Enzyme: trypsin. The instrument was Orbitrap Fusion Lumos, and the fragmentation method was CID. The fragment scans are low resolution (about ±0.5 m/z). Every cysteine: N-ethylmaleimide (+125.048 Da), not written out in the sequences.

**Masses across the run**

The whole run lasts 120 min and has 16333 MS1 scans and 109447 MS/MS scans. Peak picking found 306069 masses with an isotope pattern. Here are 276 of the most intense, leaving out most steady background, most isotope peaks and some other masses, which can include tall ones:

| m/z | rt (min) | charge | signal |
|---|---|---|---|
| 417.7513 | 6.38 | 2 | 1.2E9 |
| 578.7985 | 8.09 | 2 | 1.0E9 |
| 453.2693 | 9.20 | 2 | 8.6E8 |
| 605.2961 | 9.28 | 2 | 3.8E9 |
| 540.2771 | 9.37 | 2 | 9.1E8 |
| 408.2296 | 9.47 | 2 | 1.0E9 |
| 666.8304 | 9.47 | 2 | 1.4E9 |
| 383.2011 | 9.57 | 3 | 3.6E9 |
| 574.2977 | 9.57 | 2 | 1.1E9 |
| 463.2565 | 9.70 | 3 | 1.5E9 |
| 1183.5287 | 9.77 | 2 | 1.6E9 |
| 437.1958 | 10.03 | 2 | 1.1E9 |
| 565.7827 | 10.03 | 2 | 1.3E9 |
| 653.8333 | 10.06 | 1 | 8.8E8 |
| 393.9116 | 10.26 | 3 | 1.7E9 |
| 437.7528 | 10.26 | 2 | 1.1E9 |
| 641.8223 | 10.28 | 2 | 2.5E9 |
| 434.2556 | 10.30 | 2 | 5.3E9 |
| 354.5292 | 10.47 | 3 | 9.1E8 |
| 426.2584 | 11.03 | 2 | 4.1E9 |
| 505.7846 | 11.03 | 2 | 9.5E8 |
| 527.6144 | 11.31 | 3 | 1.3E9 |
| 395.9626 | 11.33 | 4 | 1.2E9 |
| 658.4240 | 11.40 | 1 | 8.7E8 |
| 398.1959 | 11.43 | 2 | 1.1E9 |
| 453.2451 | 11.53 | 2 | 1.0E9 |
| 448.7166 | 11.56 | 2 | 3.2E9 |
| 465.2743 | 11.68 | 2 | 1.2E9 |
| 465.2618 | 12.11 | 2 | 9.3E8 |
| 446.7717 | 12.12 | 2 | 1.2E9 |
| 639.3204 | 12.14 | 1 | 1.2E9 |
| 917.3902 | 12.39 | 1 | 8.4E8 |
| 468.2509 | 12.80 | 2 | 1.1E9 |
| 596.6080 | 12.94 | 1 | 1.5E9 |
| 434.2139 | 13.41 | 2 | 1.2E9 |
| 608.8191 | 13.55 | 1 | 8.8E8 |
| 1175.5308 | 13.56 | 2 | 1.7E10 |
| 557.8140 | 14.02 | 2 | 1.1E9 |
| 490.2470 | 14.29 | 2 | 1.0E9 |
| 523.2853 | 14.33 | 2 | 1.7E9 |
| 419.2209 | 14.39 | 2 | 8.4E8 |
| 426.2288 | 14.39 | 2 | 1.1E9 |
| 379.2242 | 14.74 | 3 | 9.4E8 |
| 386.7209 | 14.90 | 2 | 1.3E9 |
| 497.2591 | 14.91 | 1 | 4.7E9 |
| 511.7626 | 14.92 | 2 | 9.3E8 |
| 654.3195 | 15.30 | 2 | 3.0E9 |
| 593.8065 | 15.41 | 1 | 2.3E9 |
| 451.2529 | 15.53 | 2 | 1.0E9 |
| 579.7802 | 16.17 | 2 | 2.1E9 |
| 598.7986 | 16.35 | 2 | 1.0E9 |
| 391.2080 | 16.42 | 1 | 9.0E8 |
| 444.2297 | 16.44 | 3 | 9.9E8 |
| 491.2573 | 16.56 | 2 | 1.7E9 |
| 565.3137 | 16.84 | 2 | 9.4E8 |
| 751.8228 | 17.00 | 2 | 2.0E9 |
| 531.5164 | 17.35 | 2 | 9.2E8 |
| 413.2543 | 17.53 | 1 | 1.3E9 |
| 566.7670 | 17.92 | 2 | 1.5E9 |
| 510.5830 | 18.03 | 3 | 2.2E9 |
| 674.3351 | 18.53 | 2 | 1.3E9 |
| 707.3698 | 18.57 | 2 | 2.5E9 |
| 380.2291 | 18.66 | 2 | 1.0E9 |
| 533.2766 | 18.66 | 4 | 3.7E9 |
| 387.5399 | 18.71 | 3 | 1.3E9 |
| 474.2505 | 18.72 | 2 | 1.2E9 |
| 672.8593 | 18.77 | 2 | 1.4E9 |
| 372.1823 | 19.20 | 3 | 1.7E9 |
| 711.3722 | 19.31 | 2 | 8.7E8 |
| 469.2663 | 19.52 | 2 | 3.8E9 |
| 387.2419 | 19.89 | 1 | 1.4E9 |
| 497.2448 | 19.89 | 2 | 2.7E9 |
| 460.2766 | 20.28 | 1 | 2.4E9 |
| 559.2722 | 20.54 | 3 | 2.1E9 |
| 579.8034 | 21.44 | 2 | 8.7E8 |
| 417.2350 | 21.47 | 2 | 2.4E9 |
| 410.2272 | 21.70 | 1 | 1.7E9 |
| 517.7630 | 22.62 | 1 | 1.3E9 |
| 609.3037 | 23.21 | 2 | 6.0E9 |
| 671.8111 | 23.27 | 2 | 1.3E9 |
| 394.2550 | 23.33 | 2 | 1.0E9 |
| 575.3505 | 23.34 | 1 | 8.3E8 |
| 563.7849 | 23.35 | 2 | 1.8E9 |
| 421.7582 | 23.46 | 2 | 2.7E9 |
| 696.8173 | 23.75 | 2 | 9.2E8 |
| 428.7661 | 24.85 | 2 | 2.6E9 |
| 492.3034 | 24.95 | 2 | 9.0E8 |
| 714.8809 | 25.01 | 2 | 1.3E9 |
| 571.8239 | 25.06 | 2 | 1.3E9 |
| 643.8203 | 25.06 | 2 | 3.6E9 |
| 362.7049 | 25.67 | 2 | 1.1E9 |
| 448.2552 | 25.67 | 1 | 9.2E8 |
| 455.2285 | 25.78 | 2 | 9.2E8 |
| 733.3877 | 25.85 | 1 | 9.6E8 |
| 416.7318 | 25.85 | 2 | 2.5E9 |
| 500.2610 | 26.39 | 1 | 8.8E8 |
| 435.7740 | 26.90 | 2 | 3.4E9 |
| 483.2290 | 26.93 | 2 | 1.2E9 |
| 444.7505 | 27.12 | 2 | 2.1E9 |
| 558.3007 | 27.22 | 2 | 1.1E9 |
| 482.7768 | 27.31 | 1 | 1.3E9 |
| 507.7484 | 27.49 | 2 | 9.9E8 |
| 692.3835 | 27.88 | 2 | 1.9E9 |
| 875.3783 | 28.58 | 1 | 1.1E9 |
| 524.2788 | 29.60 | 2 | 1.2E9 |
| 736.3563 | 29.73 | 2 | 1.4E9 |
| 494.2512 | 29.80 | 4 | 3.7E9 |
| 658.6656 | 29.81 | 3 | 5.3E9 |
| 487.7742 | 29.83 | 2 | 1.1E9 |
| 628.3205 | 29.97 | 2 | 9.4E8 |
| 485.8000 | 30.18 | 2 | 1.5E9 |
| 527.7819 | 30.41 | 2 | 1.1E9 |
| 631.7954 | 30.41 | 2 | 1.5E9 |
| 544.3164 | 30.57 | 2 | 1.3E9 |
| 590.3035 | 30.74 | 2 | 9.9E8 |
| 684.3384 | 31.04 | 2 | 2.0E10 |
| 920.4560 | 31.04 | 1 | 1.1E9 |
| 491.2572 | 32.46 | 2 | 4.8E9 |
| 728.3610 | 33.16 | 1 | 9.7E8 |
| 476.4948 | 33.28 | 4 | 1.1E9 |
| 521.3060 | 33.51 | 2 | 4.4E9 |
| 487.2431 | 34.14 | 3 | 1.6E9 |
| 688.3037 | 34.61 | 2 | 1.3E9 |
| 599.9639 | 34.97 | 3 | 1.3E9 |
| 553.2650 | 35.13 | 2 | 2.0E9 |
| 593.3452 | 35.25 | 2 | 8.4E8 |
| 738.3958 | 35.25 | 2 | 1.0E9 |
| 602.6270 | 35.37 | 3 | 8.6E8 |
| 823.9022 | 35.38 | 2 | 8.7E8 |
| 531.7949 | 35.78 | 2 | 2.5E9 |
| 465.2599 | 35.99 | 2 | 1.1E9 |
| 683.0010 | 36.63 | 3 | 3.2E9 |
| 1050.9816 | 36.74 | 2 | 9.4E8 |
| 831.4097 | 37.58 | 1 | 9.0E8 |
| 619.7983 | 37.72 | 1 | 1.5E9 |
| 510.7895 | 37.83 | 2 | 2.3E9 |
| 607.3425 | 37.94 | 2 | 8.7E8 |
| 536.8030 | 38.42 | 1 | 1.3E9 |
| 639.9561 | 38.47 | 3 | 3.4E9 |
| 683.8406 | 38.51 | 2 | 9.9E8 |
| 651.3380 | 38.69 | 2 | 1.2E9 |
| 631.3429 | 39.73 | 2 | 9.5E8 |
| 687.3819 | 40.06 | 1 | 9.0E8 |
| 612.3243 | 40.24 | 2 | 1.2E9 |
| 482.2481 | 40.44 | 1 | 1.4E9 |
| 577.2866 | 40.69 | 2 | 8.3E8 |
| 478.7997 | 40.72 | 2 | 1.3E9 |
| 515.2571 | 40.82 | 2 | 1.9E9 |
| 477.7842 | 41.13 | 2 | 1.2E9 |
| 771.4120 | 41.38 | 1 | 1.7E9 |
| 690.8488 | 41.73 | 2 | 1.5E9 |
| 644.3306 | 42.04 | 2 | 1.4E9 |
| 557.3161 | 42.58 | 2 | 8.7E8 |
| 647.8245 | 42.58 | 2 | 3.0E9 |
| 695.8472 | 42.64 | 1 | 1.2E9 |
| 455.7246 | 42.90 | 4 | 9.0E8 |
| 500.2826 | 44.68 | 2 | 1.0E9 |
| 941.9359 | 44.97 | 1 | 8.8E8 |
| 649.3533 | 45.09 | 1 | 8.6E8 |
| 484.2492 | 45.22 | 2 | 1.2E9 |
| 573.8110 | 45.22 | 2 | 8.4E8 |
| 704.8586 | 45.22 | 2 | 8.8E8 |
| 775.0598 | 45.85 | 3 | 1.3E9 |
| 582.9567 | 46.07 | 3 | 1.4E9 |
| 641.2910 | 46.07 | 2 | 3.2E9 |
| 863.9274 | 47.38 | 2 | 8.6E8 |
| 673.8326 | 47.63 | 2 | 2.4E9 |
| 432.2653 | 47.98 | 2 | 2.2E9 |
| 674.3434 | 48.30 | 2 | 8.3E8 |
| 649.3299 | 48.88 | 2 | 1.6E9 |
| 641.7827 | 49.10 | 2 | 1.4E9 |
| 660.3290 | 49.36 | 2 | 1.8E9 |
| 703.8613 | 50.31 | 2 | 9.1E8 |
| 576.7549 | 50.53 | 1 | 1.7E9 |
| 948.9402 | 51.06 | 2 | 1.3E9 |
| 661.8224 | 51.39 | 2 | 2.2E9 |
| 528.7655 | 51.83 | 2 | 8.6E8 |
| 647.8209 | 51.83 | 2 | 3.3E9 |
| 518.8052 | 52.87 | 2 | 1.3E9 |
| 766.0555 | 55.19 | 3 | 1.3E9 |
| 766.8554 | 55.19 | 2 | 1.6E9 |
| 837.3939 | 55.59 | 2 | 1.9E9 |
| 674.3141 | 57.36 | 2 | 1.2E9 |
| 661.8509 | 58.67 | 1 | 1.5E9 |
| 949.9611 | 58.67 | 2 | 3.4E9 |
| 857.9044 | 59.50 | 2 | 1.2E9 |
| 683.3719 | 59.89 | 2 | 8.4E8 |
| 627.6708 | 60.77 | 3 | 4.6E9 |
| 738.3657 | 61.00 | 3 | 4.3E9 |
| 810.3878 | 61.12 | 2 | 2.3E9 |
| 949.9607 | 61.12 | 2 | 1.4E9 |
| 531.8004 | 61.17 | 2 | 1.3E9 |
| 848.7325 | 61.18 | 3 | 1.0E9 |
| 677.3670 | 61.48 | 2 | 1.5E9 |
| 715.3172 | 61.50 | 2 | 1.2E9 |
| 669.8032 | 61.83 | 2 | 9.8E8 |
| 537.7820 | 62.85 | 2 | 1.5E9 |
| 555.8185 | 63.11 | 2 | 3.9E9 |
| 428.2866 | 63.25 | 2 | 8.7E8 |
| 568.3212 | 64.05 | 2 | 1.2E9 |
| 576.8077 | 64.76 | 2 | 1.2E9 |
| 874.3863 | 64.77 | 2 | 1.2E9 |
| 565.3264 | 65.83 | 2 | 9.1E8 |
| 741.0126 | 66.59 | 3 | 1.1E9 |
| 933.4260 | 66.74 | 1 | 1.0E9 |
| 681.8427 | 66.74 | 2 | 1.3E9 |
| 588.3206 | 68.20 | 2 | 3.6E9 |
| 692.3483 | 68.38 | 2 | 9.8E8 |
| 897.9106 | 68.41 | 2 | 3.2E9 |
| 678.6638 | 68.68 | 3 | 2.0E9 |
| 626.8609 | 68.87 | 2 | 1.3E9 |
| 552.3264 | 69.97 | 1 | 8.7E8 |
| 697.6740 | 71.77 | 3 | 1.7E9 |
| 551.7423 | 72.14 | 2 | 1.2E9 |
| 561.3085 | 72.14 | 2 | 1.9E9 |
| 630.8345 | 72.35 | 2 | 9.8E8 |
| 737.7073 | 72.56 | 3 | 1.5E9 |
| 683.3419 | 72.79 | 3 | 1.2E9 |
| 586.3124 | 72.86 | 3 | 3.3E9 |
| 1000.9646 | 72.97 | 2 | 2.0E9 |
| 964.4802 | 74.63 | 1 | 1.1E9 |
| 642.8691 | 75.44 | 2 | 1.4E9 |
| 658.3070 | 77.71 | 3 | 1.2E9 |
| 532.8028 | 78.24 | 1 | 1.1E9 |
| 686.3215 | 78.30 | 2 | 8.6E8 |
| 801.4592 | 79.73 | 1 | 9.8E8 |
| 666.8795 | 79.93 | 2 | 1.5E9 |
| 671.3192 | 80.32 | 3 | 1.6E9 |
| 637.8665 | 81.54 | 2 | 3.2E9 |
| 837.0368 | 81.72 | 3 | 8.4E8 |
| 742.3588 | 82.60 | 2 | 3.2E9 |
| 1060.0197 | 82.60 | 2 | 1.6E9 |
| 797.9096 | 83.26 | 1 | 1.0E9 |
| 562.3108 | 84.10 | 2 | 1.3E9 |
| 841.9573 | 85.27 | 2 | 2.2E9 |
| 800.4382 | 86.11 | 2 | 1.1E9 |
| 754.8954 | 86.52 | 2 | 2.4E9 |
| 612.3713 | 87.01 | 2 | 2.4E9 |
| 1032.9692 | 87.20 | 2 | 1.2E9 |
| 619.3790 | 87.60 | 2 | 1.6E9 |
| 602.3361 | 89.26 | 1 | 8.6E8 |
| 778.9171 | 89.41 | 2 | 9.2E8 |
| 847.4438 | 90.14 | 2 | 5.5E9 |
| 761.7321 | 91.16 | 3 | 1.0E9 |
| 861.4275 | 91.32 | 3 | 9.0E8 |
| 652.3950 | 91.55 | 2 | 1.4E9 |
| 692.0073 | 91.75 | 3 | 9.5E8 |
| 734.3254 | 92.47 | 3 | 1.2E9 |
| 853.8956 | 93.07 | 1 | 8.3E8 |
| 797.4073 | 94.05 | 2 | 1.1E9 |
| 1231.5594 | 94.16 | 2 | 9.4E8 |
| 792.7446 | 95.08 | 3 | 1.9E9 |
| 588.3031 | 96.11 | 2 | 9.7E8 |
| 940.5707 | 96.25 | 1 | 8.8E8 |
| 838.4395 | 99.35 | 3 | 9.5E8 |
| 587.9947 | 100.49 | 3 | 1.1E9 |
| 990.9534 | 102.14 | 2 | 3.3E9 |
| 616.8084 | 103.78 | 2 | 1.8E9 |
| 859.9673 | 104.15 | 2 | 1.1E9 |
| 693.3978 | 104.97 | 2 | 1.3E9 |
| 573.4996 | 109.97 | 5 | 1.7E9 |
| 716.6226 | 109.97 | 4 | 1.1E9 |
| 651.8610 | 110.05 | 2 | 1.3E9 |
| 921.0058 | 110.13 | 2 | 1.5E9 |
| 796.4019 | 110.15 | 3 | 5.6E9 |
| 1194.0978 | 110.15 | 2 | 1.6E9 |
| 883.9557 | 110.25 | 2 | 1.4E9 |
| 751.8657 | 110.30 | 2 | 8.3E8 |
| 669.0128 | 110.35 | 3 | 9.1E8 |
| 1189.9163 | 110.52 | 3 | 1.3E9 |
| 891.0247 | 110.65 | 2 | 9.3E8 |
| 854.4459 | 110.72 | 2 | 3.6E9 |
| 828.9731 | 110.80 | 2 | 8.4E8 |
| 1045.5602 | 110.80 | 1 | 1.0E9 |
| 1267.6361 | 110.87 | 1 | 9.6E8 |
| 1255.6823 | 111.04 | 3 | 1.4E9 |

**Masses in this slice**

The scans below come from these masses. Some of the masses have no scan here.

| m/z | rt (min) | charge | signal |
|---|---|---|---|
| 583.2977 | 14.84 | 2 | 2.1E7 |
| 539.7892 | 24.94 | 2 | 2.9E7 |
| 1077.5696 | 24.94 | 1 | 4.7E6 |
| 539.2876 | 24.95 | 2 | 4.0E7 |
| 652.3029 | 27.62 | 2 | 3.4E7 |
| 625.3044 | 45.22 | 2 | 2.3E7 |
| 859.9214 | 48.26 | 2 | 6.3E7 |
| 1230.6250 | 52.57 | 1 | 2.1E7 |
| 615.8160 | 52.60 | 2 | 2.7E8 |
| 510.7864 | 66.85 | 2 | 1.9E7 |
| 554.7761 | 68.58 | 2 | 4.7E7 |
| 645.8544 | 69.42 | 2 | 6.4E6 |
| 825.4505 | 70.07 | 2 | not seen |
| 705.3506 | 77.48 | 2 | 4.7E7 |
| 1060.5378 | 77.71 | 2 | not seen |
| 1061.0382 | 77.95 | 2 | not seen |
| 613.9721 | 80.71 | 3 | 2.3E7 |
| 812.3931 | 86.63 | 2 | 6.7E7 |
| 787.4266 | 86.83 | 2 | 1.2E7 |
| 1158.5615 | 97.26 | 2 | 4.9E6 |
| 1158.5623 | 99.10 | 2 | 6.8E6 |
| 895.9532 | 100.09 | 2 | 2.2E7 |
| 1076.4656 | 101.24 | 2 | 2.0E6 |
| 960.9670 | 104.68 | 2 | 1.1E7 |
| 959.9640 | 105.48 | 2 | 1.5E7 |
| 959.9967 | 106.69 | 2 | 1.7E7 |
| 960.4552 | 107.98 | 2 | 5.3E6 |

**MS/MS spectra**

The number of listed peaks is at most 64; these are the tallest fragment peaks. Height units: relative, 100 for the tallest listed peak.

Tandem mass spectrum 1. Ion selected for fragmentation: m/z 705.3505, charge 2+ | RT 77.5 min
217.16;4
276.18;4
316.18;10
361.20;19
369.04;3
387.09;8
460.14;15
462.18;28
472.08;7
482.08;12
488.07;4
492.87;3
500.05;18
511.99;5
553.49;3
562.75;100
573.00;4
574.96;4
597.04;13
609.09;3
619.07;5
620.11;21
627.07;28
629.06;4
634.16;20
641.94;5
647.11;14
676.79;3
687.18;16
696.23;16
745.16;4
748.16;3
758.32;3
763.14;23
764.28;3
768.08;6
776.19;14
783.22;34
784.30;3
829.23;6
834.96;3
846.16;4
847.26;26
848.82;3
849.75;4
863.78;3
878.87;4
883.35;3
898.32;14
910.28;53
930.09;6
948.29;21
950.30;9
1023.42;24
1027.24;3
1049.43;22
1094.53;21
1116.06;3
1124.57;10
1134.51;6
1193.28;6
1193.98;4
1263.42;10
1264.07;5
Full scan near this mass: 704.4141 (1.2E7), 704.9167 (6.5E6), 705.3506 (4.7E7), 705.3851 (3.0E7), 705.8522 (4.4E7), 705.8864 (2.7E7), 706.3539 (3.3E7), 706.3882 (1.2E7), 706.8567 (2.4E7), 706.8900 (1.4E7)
Peptide: SEVALFEATWEK
Reliability: 0.99
Ion assignments:
276.18	y2
316.18	b3
369.04	b4-H2O
387.09	b4
462.18	y3
472.08	a5
482.08	b5-H2O
500.05	b5
597.04	y10 2+
629.06	b6-H2O
634.16	y5
647.11	b6
696.23	precursor-H2O 2+
745.16	y6-H2O
748.16	a7
758.32	b7-H2O
763.14	y6
764.28	y6 isotope
776.19	b7
829.23	b8-H2O
847.26	b8
910.28	y7
948.29	b9
1023.42	y8
1094.53	y9
1134.51	b10
1263.42	b11

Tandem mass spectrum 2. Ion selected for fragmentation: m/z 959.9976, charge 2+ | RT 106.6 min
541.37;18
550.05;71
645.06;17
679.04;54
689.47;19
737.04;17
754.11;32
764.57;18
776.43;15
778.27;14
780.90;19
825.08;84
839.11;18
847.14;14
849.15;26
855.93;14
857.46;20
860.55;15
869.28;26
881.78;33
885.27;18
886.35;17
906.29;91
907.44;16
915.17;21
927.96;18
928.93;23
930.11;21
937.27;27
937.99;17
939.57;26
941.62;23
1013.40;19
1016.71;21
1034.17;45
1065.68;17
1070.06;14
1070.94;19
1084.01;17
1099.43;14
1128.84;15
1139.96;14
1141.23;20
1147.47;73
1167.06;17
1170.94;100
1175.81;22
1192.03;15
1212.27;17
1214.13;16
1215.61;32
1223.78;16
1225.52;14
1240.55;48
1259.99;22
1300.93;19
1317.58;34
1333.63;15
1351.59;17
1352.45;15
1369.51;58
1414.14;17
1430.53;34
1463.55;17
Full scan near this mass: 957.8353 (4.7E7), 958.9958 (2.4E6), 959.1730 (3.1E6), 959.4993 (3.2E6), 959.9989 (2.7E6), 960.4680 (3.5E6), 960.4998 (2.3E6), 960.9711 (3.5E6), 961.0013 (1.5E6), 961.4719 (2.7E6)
Peptide: TSSNVLGIIQGAVEPDRY
Reliability: 0.99
Ion assignments:
550.05	y4
679.04	y5
754.11	b8-H2O
778.27	y6
849.15	y7
885.27	b9
906.29	y8
907.44	y8 isotope
1013.40	b10
1034.17	y9
1141.23	b12
1147.47	y10
1240.55	b13
1317.58	y12
1351.59	b14-H2O
1352.45	b14-H2O isotope
1369.51	b14
1430.53	y13

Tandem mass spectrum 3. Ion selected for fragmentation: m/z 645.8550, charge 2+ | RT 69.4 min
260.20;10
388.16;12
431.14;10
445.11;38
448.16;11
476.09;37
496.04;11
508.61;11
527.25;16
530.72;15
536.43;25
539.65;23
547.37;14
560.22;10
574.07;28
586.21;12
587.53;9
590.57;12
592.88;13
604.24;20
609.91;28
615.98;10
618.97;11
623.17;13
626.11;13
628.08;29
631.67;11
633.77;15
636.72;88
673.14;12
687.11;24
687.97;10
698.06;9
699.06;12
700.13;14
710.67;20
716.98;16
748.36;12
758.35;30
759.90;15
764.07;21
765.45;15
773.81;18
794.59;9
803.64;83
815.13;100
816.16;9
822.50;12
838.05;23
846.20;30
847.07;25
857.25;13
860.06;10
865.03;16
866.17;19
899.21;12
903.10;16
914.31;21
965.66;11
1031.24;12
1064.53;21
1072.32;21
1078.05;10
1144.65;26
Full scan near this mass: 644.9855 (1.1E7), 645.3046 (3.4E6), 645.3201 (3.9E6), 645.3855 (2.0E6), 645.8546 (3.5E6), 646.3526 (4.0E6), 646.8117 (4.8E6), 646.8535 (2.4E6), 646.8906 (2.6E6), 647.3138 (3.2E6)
Peptide: AFSAVGALEGQLK
Reliability: 0.99
Ion assignments:
388.16	y3
445.11	y4
476.09	b5
574.07	y5
604.24	b7
636.72	precursor-H2O 2+
687.11	y6
687.97	y6 isotope
758.35	y7
815.13	y8
816.16	y8 isotope
846.20	b9
903.10	b10
914.31	y9
1031.24	b11
1072.32	y11

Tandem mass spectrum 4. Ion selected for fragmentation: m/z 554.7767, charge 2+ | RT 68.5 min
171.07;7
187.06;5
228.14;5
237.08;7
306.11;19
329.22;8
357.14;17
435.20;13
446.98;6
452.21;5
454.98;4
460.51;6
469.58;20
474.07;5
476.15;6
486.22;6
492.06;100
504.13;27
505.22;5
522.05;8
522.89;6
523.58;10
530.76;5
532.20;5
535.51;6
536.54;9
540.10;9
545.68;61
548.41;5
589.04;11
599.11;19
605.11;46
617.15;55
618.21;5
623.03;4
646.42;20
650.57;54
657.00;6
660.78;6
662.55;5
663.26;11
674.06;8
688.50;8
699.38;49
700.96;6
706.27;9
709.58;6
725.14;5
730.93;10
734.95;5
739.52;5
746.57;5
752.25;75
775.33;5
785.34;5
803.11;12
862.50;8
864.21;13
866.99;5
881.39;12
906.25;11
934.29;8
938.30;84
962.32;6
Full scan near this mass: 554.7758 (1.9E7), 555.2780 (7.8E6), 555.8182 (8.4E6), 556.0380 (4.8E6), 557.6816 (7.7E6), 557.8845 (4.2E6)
Peptide: GIGEFLGEMR
Reliability: 0.99
Ion assignments:
171.07	b2
228.14	b3
306.11	y2
329.22	a4
357.14	b4
435.20	y3
469.58	y8 2+
474.07	y4-H2O
476.15	a5
486.22	b5-H2O
492.06	y4
504.13	b5
505.22	b5 isotope
545.68	precursor-H2O 2+
599.11	b6-H2O
605.11	y5
617.15	b6
618.21	b6 isotope
752.25	y6
785.34	b8-H2O
803.11	b8
864.21	y7-NH3
881.39	y7
906.25	a9
934.29	b9
938.30	y8

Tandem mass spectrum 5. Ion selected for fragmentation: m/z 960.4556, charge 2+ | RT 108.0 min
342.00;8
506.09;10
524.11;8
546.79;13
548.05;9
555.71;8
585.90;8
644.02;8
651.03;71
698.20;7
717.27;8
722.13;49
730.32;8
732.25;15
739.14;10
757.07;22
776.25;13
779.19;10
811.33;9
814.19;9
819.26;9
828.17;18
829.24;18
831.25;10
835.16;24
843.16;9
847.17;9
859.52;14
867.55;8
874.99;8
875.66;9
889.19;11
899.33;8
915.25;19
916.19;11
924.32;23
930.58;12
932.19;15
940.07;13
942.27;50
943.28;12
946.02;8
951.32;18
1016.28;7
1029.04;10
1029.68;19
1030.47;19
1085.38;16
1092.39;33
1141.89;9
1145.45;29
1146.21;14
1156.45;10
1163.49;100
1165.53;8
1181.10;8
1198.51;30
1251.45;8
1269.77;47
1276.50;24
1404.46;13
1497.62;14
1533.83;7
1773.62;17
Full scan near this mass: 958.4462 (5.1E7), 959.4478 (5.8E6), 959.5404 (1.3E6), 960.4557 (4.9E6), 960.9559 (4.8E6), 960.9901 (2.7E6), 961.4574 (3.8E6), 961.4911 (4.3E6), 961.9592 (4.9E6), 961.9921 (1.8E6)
Peptide: GISEQ[+0.9840]QIAEQLACFEK
Reliability: 0.85
Next best: GISEQQ[+0.9840]IAEQLACFEK (prob. 0.10)
Too few site-determining ions to place the modification firmly.
Ion assignments for the leading candidate:
546.79	y8 2+
644.02	b6
651.03	y4
722.13	y5
739.14	b7-H2O
757.07	b7
811.33	b8-NH3
828.17	b8
835.16	y6
875.66	y14 2+
932.19	y15 2+
951.32	precursor-H2O 2+
1085.38	b10
1092.39	y8
1145.45	y9-H2O
1163.49	y9
1198.51	b11
1251.45	b12-H2O
1269.77	b12
1276.50	y10
1404.46	y11
1497.62	b13
1533.83	y12
1773.62	b15

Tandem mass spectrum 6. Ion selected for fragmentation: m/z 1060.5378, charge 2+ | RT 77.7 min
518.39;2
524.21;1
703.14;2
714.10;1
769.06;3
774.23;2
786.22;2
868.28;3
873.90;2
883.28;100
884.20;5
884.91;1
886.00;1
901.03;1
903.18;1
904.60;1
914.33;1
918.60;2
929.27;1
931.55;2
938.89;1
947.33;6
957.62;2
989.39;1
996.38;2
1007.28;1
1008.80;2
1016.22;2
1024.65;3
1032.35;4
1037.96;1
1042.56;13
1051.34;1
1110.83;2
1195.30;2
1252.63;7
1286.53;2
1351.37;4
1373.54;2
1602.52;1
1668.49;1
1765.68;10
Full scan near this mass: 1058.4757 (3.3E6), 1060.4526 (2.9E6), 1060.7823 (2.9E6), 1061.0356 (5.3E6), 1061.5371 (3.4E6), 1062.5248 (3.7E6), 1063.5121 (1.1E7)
Peptide: LIGAPPGYVGYEEAGQLTER
Reliability: 0.99
Ion assignments:
703.14	y6
769.06	b8
786.22	y14 2+
868.28	b9
883.28	y16 2+
918.60	y17 2+
947.33	y18 2+
1032.35	y9
1252.63	y11
1351.37	y12
1765.68	y16

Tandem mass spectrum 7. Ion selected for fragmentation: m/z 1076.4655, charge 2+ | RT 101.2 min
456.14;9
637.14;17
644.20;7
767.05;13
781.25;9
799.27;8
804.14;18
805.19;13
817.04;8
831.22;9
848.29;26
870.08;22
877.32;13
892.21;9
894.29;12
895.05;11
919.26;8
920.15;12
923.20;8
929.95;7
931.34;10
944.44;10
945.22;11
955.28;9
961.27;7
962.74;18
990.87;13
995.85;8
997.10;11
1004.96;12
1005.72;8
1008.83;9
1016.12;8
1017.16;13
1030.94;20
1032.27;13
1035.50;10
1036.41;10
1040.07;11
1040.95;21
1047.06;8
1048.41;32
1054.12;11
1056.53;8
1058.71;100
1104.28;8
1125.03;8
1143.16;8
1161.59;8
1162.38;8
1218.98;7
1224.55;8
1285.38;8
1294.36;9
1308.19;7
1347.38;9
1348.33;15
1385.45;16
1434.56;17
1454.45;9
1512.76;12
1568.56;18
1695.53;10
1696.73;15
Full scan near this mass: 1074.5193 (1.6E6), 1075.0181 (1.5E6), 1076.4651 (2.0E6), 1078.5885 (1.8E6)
Peptide: INCGAGGTESQDWASMLMR
Reliability: 0.90
Ion assignments:
456.14	b3
637.14	y5
781.25	b8-H2O
799.27	b8
877.32	y7-NH3
894.29	y7
962.74	y17 2+
1143.16	b11
1224.55	y10
1454.45	y12
1568.56	y14
1696.73	y16

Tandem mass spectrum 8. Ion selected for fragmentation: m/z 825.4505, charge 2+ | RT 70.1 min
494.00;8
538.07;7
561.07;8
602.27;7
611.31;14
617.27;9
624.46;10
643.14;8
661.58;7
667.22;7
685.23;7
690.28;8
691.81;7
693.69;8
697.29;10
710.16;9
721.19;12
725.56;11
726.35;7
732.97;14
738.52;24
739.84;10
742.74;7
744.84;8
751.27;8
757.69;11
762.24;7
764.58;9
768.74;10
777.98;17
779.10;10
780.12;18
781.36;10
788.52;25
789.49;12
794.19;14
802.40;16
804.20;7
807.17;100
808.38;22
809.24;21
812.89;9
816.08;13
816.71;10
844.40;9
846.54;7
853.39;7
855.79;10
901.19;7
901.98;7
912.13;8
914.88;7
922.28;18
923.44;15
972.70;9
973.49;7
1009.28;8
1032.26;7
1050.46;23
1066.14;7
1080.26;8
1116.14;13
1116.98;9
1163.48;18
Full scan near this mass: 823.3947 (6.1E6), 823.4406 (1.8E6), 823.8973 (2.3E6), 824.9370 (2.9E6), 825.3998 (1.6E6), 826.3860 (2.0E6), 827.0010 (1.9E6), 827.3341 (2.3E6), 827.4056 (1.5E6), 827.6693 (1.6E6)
Peptide: GQATEIQIAAEHILR
Reliability: 0.95
Ion assignments:
538.07	y4
667.22	y5
697.29	y12 2+
710.16	b7-H2O
721.19	y6-NH3
732.97	y13 2+
809.24	y7
922.28	y8
1050.46	y9
1163.48	y10

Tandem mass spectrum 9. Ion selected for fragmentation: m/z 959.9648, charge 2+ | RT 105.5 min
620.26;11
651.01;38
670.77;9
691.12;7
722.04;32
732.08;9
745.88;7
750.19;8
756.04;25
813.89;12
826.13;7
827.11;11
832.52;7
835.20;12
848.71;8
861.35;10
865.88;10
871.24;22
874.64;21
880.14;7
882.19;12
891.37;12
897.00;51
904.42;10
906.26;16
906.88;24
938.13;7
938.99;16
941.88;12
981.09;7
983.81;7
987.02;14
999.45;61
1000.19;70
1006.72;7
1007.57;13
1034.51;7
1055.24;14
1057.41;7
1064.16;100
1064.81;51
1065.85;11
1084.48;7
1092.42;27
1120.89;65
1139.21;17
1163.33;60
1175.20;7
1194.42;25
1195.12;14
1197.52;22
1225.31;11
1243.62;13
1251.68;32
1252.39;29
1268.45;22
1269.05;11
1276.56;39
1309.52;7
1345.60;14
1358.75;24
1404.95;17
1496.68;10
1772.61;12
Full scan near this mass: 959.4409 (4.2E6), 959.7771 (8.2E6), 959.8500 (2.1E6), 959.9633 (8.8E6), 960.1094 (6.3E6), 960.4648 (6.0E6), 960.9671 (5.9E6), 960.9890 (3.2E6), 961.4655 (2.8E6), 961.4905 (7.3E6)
Against scan 5, this peptide measures about 0.98 Da lighter. Shared peaks include scan 5's y4, y5, y6, y8, y9 and y10.
Peptide: GISEQQIAEQLACFEK
Reliability: 0.99
Ion assignments:
651.01	y4
722.04	y5
756.04	b7
827.11	b8
835.20	y6
865.88	y14-H2O 2+
874.64	y14 2+
938.13	b9-H2O
1084.48	b10
1092.42	y8
1163.33	y9
1197.52	b11
1268.45	b12
1276.56	y10
1496.68	b13
1772.61	b15

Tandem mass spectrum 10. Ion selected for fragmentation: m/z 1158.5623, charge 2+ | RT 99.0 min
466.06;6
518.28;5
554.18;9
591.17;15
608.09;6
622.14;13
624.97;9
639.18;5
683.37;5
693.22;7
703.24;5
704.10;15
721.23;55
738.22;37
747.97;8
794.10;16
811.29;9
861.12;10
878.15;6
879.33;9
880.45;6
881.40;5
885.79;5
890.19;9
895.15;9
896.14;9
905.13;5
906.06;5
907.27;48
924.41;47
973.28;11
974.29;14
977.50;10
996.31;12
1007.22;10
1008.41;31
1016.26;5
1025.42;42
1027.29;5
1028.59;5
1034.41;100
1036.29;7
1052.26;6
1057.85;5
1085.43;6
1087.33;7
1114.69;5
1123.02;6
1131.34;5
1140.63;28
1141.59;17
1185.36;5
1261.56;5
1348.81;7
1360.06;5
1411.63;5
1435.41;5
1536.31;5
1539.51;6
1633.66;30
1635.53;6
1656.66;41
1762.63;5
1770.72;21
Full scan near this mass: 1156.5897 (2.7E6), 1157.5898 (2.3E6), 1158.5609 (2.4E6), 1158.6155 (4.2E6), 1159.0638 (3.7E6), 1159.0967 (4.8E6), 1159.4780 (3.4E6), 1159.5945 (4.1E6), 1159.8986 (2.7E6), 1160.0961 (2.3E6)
Peptide: TFPTVNPSTGEVICQVAEGNK
Reliability: 0.90
Ion assignments:
885.79	y16 2+
973.28	y8
1025.42	y19-H2O 2+
1034.41	y19 2+
1131.34	b11
1185.36	y10
1656.66	y15
1770.72	y16

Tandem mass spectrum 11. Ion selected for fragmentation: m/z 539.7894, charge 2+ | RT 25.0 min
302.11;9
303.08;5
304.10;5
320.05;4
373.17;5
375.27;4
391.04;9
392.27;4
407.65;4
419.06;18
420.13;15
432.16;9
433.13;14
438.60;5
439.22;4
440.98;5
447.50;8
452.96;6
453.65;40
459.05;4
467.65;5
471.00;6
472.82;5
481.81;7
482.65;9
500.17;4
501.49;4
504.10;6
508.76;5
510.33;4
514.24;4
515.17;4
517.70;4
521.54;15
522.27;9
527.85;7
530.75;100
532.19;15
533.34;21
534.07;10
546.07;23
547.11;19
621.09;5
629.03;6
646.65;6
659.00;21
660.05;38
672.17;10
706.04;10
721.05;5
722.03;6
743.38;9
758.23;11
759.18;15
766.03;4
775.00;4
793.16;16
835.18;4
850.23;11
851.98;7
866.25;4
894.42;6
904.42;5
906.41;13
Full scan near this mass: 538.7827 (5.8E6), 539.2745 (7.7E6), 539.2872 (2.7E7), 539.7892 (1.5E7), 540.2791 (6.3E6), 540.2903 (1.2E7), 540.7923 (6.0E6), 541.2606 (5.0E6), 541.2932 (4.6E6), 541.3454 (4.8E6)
Peptide: ATFVINGAER selected as M+1
Reliability: 0.70
Next best: ATFVIN[+0.9840]GAER (prob. 0.30)
Deamidation and a 13C precursor both add about 1 Da.
Ion assignments for the leading candidate:
320.05	b3
391.04	a4
419.06	b4
432.16	y4
453.65	y8 2+
514.24	b5-H2O
532.19	b5
546.07	y5
758.23	y7

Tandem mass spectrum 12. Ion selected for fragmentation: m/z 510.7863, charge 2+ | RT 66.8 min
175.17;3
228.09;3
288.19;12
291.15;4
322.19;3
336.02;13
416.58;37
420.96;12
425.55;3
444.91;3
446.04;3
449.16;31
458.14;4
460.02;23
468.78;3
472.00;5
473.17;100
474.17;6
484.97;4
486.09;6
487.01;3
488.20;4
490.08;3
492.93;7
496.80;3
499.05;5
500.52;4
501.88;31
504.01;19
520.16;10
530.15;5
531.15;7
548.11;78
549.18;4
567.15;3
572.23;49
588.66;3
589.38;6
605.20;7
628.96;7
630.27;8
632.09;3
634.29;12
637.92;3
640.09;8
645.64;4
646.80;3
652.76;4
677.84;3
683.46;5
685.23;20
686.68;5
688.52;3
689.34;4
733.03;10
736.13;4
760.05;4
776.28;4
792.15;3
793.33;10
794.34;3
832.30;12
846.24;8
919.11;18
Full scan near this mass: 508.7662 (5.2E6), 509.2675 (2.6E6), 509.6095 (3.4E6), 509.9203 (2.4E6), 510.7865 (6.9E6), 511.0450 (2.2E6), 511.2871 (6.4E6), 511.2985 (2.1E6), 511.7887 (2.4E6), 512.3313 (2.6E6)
Peptide: GMFLVGQLR
Reliability: 0.99
Ion assignments:
175.17	y1
288.19	y2
336.02	b3
416.58	y7 2+
449.16	b4
473.17	y4
474.17	y4 isotope
501.88	precursor-H2O 2+
520.16	a5
530.15	b5-H2O
548.11	b5
549.18	b5 isotope
572.23	y5
605.20	b6
685.23	y6
733.03	b7
832.30	y7
846.24	b8

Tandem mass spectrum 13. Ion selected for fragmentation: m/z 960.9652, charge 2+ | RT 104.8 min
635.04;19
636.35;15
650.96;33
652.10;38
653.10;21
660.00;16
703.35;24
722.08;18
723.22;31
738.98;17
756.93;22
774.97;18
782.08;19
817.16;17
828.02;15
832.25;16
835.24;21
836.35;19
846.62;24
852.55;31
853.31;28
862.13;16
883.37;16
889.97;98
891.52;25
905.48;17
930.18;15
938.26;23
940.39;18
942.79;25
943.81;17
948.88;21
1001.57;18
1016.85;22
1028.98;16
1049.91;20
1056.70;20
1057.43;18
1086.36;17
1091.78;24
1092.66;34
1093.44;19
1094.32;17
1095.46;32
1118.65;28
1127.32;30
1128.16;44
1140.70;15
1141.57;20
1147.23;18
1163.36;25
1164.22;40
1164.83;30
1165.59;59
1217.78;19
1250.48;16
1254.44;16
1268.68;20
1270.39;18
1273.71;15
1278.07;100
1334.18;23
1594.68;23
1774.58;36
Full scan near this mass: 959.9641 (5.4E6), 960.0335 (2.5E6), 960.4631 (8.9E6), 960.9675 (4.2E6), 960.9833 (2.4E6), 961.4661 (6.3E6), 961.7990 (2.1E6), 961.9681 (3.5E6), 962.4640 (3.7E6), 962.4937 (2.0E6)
Peptide: GISEQQIAEQLACFEK selected as M+2
Reliability: 0.25
Next best: something else (prob. 0.75)
Ion assignments:
650.96	y4
722.08	y5
817.16	y6-H2O
835.24	y6
938.26	b9-H2O
1092.66	y8
1163.36	y9
1250.48	b12-H2O
1268.68	b12

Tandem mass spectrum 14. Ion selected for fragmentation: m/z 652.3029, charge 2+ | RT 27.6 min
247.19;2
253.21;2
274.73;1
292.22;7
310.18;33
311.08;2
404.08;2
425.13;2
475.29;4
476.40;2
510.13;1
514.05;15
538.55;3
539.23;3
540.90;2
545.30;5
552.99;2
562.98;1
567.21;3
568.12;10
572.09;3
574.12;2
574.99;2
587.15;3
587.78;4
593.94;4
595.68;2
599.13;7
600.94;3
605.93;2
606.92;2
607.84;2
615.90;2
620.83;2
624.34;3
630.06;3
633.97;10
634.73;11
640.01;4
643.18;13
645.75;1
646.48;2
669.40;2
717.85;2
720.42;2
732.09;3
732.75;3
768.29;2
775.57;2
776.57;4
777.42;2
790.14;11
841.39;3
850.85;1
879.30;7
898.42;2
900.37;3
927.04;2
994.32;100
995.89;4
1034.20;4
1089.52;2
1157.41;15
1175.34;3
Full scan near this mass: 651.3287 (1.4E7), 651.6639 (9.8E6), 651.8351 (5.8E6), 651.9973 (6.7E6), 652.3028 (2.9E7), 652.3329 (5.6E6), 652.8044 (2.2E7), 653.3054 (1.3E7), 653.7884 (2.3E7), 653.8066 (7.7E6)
Peptide: LREDSMFDYK
Reliability: 0.99
Ion assignments:
310.18	y2
425.13	y3
514.05	b4
572.09	y4
600.94	b5
643.18	precursor-H2O 2+
732.09	b6
790.14	y6
879.30	b7
994.32	b8
1034.20	y8
1157.41	b9

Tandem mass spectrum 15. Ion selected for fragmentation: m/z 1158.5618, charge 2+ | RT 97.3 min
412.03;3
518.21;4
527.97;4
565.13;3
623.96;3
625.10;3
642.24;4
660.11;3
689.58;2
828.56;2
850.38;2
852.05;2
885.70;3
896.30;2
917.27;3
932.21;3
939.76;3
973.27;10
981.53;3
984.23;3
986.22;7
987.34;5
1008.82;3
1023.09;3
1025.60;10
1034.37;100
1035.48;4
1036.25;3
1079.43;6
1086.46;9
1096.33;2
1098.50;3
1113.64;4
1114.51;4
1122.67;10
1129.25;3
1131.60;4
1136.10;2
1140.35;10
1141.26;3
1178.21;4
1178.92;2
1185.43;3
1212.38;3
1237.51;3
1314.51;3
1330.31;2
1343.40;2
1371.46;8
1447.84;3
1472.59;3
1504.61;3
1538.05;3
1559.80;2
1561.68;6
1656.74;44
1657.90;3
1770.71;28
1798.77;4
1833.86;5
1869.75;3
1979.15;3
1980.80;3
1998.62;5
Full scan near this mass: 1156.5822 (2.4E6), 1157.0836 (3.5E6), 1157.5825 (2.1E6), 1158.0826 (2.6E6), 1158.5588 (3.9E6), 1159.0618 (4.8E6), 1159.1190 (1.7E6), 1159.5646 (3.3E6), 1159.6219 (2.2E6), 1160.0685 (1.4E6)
Same precursor as scan 10, but 2 min earlier. The peaks in common include that scan's y8, y10, y15, y16 and y19 2+.
Peptide: TFPTVNPSTGEVICQVAEGNK
Reliability: 0.99
Ion assignments:
642.24	b6-H2O
660.11	b6
973.27	y8
1025.60	y19-H2O 2+
1034.37	y19 2+
1086.46	y9
1185.43	y10
1314.51	y11
1371.46	y12
1472.59	y13
1559.80	y14
1656.74	y15
1657.90	y15 isotope
1770.71	y16
1798.77	b16
1980.80	b18-H2O

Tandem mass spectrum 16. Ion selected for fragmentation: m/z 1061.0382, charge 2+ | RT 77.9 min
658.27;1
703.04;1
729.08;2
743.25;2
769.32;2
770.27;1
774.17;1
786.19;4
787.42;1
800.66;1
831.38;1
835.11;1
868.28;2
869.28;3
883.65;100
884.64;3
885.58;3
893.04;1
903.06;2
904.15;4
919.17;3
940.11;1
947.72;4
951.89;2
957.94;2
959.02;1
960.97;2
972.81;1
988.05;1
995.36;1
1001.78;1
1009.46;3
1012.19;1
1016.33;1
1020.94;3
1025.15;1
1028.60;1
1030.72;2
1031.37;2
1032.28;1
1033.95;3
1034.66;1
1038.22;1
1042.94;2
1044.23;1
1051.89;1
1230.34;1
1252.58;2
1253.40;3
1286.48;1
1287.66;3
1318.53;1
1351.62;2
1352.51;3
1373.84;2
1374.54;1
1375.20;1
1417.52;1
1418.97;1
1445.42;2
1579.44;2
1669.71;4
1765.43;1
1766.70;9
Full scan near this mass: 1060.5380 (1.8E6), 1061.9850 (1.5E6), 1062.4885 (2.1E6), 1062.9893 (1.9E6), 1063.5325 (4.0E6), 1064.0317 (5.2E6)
Peptide: LIGAPPGYVGYEEAGQLTER selected as M+1
Reliability: 0.99
Ion assignments:
786.19	y14 2+
883.65	y16 2+
919.17	y17 2+
947.72	y18 2+
1252.58	y11

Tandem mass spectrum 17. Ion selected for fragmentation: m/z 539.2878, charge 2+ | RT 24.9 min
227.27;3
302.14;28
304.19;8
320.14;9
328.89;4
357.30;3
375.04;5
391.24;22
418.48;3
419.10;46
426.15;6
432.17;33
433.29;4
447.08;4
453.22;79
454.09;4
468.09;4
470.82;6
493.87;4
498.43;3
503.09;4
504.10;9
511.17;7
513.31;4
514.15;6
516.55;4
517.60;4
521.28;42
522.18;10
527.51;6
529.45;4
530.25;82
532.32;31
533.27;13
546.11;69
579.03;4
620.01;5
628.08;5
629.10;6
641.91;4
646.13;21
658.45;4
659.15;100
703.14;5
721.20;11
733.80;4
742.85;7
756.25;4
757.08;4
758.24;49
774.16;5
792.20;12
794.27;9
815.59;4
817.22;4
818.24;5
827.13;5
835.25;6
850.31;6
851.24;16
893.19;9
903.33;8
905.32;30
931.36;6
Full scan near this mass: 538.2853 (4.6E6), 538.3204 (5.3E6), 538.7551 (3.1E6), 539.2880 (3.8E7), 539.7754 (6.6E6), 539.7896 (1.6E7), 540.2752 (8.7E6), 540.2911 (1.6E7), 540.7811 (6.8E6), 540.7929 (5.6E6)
Peptide: ATFVINGAER
Reliability: 0.99
Ion assignments:
302.14	b3-H2O
304.19	y2
320.14	b3
375.04	y3
391.24	a4
419.10	b4
432.17	y4
433.29	y4 isotope
453.22	y8 2+
504.10	y9 2+ or a5
514.15	b5-H2O
530.25	precursor-H2O 2+
532.32	b5
533.27	b5 isotope
546.11	y5
646.13	b6
659.15	y6
703.14	b7
756.25	b8-H2O
758.24	y7
774.16	b8
903.33	b9
905.32	y8

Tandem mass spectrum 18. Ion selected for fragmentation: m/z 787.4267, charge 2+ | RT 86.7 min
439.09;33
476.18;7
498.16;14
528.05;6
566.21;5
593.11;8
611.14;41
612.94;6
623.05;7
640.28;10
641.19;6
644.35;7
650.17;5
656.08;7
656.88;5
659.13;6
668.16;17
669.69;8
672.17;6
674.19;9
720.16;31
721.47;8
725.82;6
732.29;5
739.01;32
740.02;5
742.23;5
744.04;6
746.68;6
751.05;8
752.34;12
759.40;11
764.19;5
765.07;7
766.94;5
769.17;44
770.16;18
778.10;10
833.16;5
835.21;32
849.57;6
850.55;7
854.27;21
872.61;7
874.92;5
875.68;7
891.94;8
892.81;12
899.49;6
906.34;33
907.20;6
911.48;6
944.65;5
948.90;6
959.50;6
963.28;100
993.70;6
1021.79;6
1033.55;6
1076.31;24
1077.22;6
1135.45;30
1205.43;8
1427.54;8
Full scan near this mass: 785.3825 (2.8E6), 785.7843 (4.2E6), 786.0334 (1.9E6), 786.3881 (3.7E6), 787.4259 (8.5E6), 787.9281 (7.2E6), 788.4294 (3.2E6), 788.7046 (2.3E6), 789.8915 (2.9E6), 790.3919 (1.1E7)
Peptide: ALLAELGADPAIYEK
Reliability: 0.99
Ion assignments:
439.09	y3
498.16	b5
593.11	b6-H2O
611.14	b6
623.05	y5
640.28	a7
650.17	b7-H2O
668.16	b7
720.16	y6
752.34	y14 2+
778.10	precursor-H2O 2+
835.21	y7
854.27	b9
906.34	y8
907.20	y8 isotope
963.28	y9
1076.31	y10
1077.22	y10 isotope
1135.45	b12
1205.43	y11
1427.54	b14

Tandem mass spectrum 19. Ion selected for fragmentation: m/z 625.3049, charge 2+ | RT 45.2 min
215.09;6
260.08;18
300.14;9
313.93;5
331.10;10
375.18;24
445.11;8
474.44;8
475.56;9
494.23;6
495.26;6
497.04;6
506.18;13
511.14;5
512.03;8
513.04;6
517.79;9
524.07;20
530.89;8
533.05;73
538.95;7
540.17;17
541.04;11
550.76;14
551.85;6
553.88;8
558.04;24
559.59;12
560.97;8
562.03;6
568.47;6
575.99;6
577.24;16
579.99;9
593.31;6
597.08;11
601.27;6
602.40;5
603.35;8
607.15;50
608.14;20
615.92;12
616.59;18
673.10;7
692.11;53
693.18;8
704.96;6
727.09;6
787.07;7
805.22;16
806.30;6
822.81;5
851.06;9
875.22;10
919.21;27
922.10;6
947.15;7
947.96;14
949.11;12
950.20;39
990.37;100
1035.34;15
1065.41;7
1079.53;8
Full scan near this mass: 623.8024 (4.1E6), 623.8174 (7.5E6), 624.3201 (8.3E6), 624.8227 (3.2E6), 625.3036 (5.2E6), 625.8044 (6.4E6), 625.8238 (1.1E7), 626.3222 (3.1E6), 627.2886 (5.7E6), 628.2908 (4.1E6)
Peptide: MQANIDAMSIR
Reliability: 0.99
Ion assignments:
260.08	b2
313.93	b3-NH3
331.10	b3
375.18	y3
445.11	b4
506.18	y4
540.17	b5-H2O
558.04	b5
559.59	y10 2+
577.24	y5
673.10	b6
692.11	y6
693.18	y6 isotope
727.09	b7-NH3
805.22	y7
806.30	y7 isotope
875.22	b8
919.21	y8
990.37	y9

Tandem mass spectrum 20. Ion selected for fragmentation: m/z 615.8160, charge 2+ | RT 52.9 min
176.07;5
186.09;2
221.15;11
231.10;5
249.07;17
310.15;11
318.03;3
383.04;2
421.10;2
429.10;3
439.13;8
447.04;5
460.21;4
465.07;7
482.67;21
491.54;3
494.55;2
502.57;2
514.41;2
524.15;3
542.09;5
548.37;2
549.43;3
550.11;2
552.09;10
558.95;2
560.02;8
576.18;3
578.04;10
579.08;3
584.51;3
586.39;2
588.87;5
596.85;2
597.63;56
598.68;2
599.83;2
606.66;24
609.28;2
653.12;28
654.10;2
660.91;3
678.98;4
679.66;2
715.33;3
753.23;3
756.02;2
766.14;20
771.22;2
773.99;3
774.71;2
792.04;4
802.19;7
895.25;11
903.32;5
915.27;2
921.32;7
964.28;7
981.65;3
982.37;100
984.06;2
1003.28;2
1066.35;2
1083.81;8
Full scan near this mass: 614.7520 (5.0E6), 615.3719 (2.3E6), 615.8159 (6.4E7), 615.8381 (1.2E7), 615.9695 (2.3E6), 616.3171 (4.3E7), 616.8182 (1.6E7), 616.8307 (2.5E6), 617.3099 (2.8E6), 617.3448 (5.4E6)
Peptide: FTSEITLEYK
Reliability: 0.99
Ion assignments:
221.15	a2
231.10	b2-H2O
249.07	b2
310.15	y2
318.03	b3-H2O
421.10	y3-H2O
439.13	y3
447.04	b4-H2O
465.07	b4
482.67	y8-H2O 2+
552.09	y4
560.02	b5-H2O
578.04	b5
579.08	b5 isotope
606.66	precursor-H2O 2+
653.12	y5
654.10	y5 isotope
766.14	y6
895.25	y7
903.32	b8-H2O
921.32	b8
964.28	y8-H2O
982.37	y8

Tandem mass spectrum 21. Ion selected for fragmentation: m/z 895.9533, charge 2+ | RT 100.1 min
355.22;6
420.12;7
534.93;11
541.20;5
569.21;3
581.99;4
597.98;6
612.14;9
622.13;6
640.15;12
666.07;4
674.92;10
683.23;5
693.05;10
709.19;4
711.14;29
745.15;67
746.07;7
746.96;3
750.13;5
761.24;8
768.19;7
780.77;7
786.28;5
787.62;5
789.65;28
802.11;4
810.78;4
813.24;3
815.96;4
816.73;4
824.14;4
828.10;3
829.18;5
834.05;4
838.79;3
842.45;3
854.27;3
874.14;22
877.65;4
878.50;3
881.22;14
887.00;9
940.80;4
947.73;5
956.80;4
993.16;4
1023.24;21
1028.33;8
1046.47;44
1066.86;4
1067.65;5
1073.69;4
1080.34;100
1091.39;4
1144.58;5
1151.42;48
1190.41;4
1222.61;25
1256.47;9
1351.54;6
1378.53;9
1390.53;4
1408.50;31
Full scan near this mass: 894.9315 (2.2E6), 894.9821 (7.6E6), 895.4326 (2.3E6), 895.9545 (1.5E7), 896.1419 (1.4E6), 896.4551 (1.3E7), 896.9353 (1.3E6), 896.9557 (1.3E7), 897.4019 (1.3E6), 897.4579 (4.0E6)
Peptide: VIGIGEAAGMFPIDSDAK
Reliability: 0.99
Ion assignments:
355.22	a4
420.12	y4
534.93	y5
541.20	a6
569.21	b6
612.14	a7
622.13	b7-H2O
640.15	b7
683.23	a8
693.05	b8-H2O
711.14	b8
745.15	y7
746.07	y7 isotope
750.13	b9-H2O
761.24	y15 2+
768.19	b9
789.65	y16 2+
874.14	y8-H2O
881.22	b10-H2O
887.00	precursor-H2O 2+
1023.24	y9
1028.33	b11-H2O
1046.47	b11
1080.34	y10
1151.42	y11
1222.61	y12
1256.47	b13
1351.54	y13
1390.53	y14-H2O
1408.50	y14

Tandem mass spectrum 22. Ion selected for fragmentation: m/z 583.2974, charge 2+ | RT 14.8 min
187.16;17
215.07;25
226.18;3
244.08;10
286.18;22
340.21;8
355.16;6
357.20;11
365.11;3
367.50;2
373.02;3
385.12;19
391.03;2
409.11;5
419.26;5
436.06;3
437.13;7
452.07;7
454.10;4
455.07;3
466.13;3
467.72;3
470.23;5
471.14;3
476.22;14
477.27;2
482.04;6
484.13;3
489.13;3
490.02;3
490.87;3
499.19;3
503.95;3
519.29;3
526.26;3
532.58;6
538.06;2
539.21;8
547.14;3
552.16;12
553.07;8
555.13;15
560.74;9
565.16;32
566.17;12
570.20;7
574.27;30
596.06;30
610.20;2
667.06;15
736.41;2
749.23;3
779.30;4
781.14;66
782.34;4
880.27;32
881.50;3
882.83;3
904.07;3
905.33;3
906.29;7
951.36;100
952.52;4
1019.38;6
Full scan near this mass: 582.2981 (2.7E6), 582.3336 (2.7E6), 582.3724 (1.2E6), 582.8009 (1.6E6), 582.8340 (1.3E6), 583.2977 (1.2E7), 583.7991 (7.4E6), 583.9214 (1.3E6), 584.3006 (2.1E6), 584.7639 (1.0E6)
Peptide: TLAVNAGSSSMK
Reliability: 0.99
Ion assignments:
187.16	a2
215.07	b2
286.18	b3
357.20	a4
365.11	y3
385.12	b4
391.03	y8 2+
452.07	y4
476.22	y10 2+
499.19	b5
539.21	y5
552.16	b6-H2O
570.20	b6
574.27	precursor-H2O 2+
596.06	y6
610.20	b7-NH3
667.06	y7
781.14	y8
880.27	y9
951.36	y10
952.52	y10 isotope
1019.38	b11

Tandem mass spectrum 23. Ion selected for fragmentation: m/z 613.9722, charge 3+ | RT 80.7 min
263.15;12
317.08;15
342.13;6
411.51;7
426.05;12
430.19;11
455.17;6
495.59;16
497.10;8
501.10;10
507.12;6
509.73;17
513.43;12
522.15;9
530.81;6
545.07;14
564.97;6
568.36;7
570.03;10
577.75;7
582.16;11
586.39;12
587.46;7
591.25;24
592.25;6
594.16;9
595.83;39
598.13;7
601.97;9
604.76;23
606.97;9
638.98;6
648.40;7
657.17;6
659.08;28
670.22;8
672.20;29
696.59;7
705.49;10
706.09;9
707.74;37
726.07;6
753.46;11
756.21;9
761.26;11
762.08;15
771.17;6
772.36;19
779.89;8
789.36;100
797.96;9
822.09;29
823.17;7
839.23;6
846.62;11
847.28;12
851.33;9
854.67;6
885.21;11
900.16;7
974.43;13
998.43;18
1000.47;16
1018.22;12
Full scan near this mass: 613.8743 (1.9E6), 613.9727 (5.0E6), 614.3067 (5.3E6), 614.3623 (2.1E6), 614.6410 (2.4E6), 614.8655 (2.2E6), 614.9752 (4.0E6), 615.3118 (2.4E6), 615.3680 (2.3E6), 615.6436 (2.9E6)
Peptide: FDYALGHTLYNDLAAR
Reliability: 0.99
Ion assignments:
317.08	y3
411.51	y7 2+
426.05	b3
430.19	y4
497.10	b4
509.73	b9 2+ or y9-H2O 2+
545.07	y5
582.16	b10-H2O 2+ or a5
591.25	b10 2+
648.40	b11 2+
659.08	y6
672.20	y12 2+
705.49	b12 2+
707.74	y13 2+
762.08	b13 2+
789.36	y14 2+
797.96	b14 2+
822.09	y7
823.17	y7 isotope
846.62	y15 2+
1018.22	b9

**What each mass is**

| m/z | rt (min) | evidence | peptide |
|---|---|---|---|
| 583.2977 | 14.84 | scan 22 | TLAVNAGSSSMK |
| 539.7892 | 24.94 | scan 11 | ATFVINGAER selected as M+1 (uncertain) |
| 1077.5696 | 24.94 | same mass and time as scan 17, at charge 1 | ATFVINGAER |
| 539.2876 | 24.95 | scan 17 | ATFVINGAER |
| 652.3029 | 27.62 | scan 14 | LREDSMFDYK |
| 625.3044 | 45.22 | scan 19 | MQANIDAMSIR |
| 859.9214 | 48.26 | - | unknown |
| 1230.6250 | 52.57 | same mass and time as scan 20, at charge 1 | FTSEITLEYK |
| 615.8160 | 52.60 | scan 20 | FTSEITLEYK |
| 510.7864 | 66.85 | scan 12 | GMFLVGQLR |
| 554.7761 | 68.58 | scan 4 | GIGEFLGEMR |
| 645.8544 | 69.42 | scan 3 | AFSAVGALEGQLK |
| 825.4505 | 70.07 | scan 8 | GQATEIQIAAEHILR |
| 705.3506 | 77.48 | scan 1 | SEVALFEATWEK |
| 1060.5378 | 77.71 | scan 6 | LIGAPPGYVGYEEAGQLTER |
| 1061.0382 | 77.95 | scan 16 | LIGAPPGYVGYEEAGQLTER selected as M+1 |
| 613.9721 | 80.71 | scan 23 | FDYALGHTLYNDLAAR |
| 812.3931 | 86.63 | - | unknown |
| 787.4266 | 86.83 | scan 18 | ALLAELGADPAIYEK |
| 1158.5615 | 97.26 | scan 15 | TFPTVNPSTGEVICQVAEGNK |
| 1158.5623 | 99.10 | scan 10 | TFPTVNPSTGEVICQVAEGNK |
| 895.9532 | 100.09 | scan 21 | VIGIGEAAGMFPIDSDAK |
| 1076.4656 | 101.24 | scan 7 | INCGAGGTESQDWASMLMR |
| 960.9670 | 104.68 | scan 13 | GISEQQIAEQLACFEK selected as M+2 (only a guess) |
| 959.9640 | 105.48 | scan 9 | GISEQQIAEQLACFEK |
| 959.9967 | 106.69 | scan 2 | TSSNVLGIIQGAVEPDRY |
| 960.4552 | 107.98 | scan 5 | GISEQ[+0.9840]QIAEQLACFEK (site uncertain) |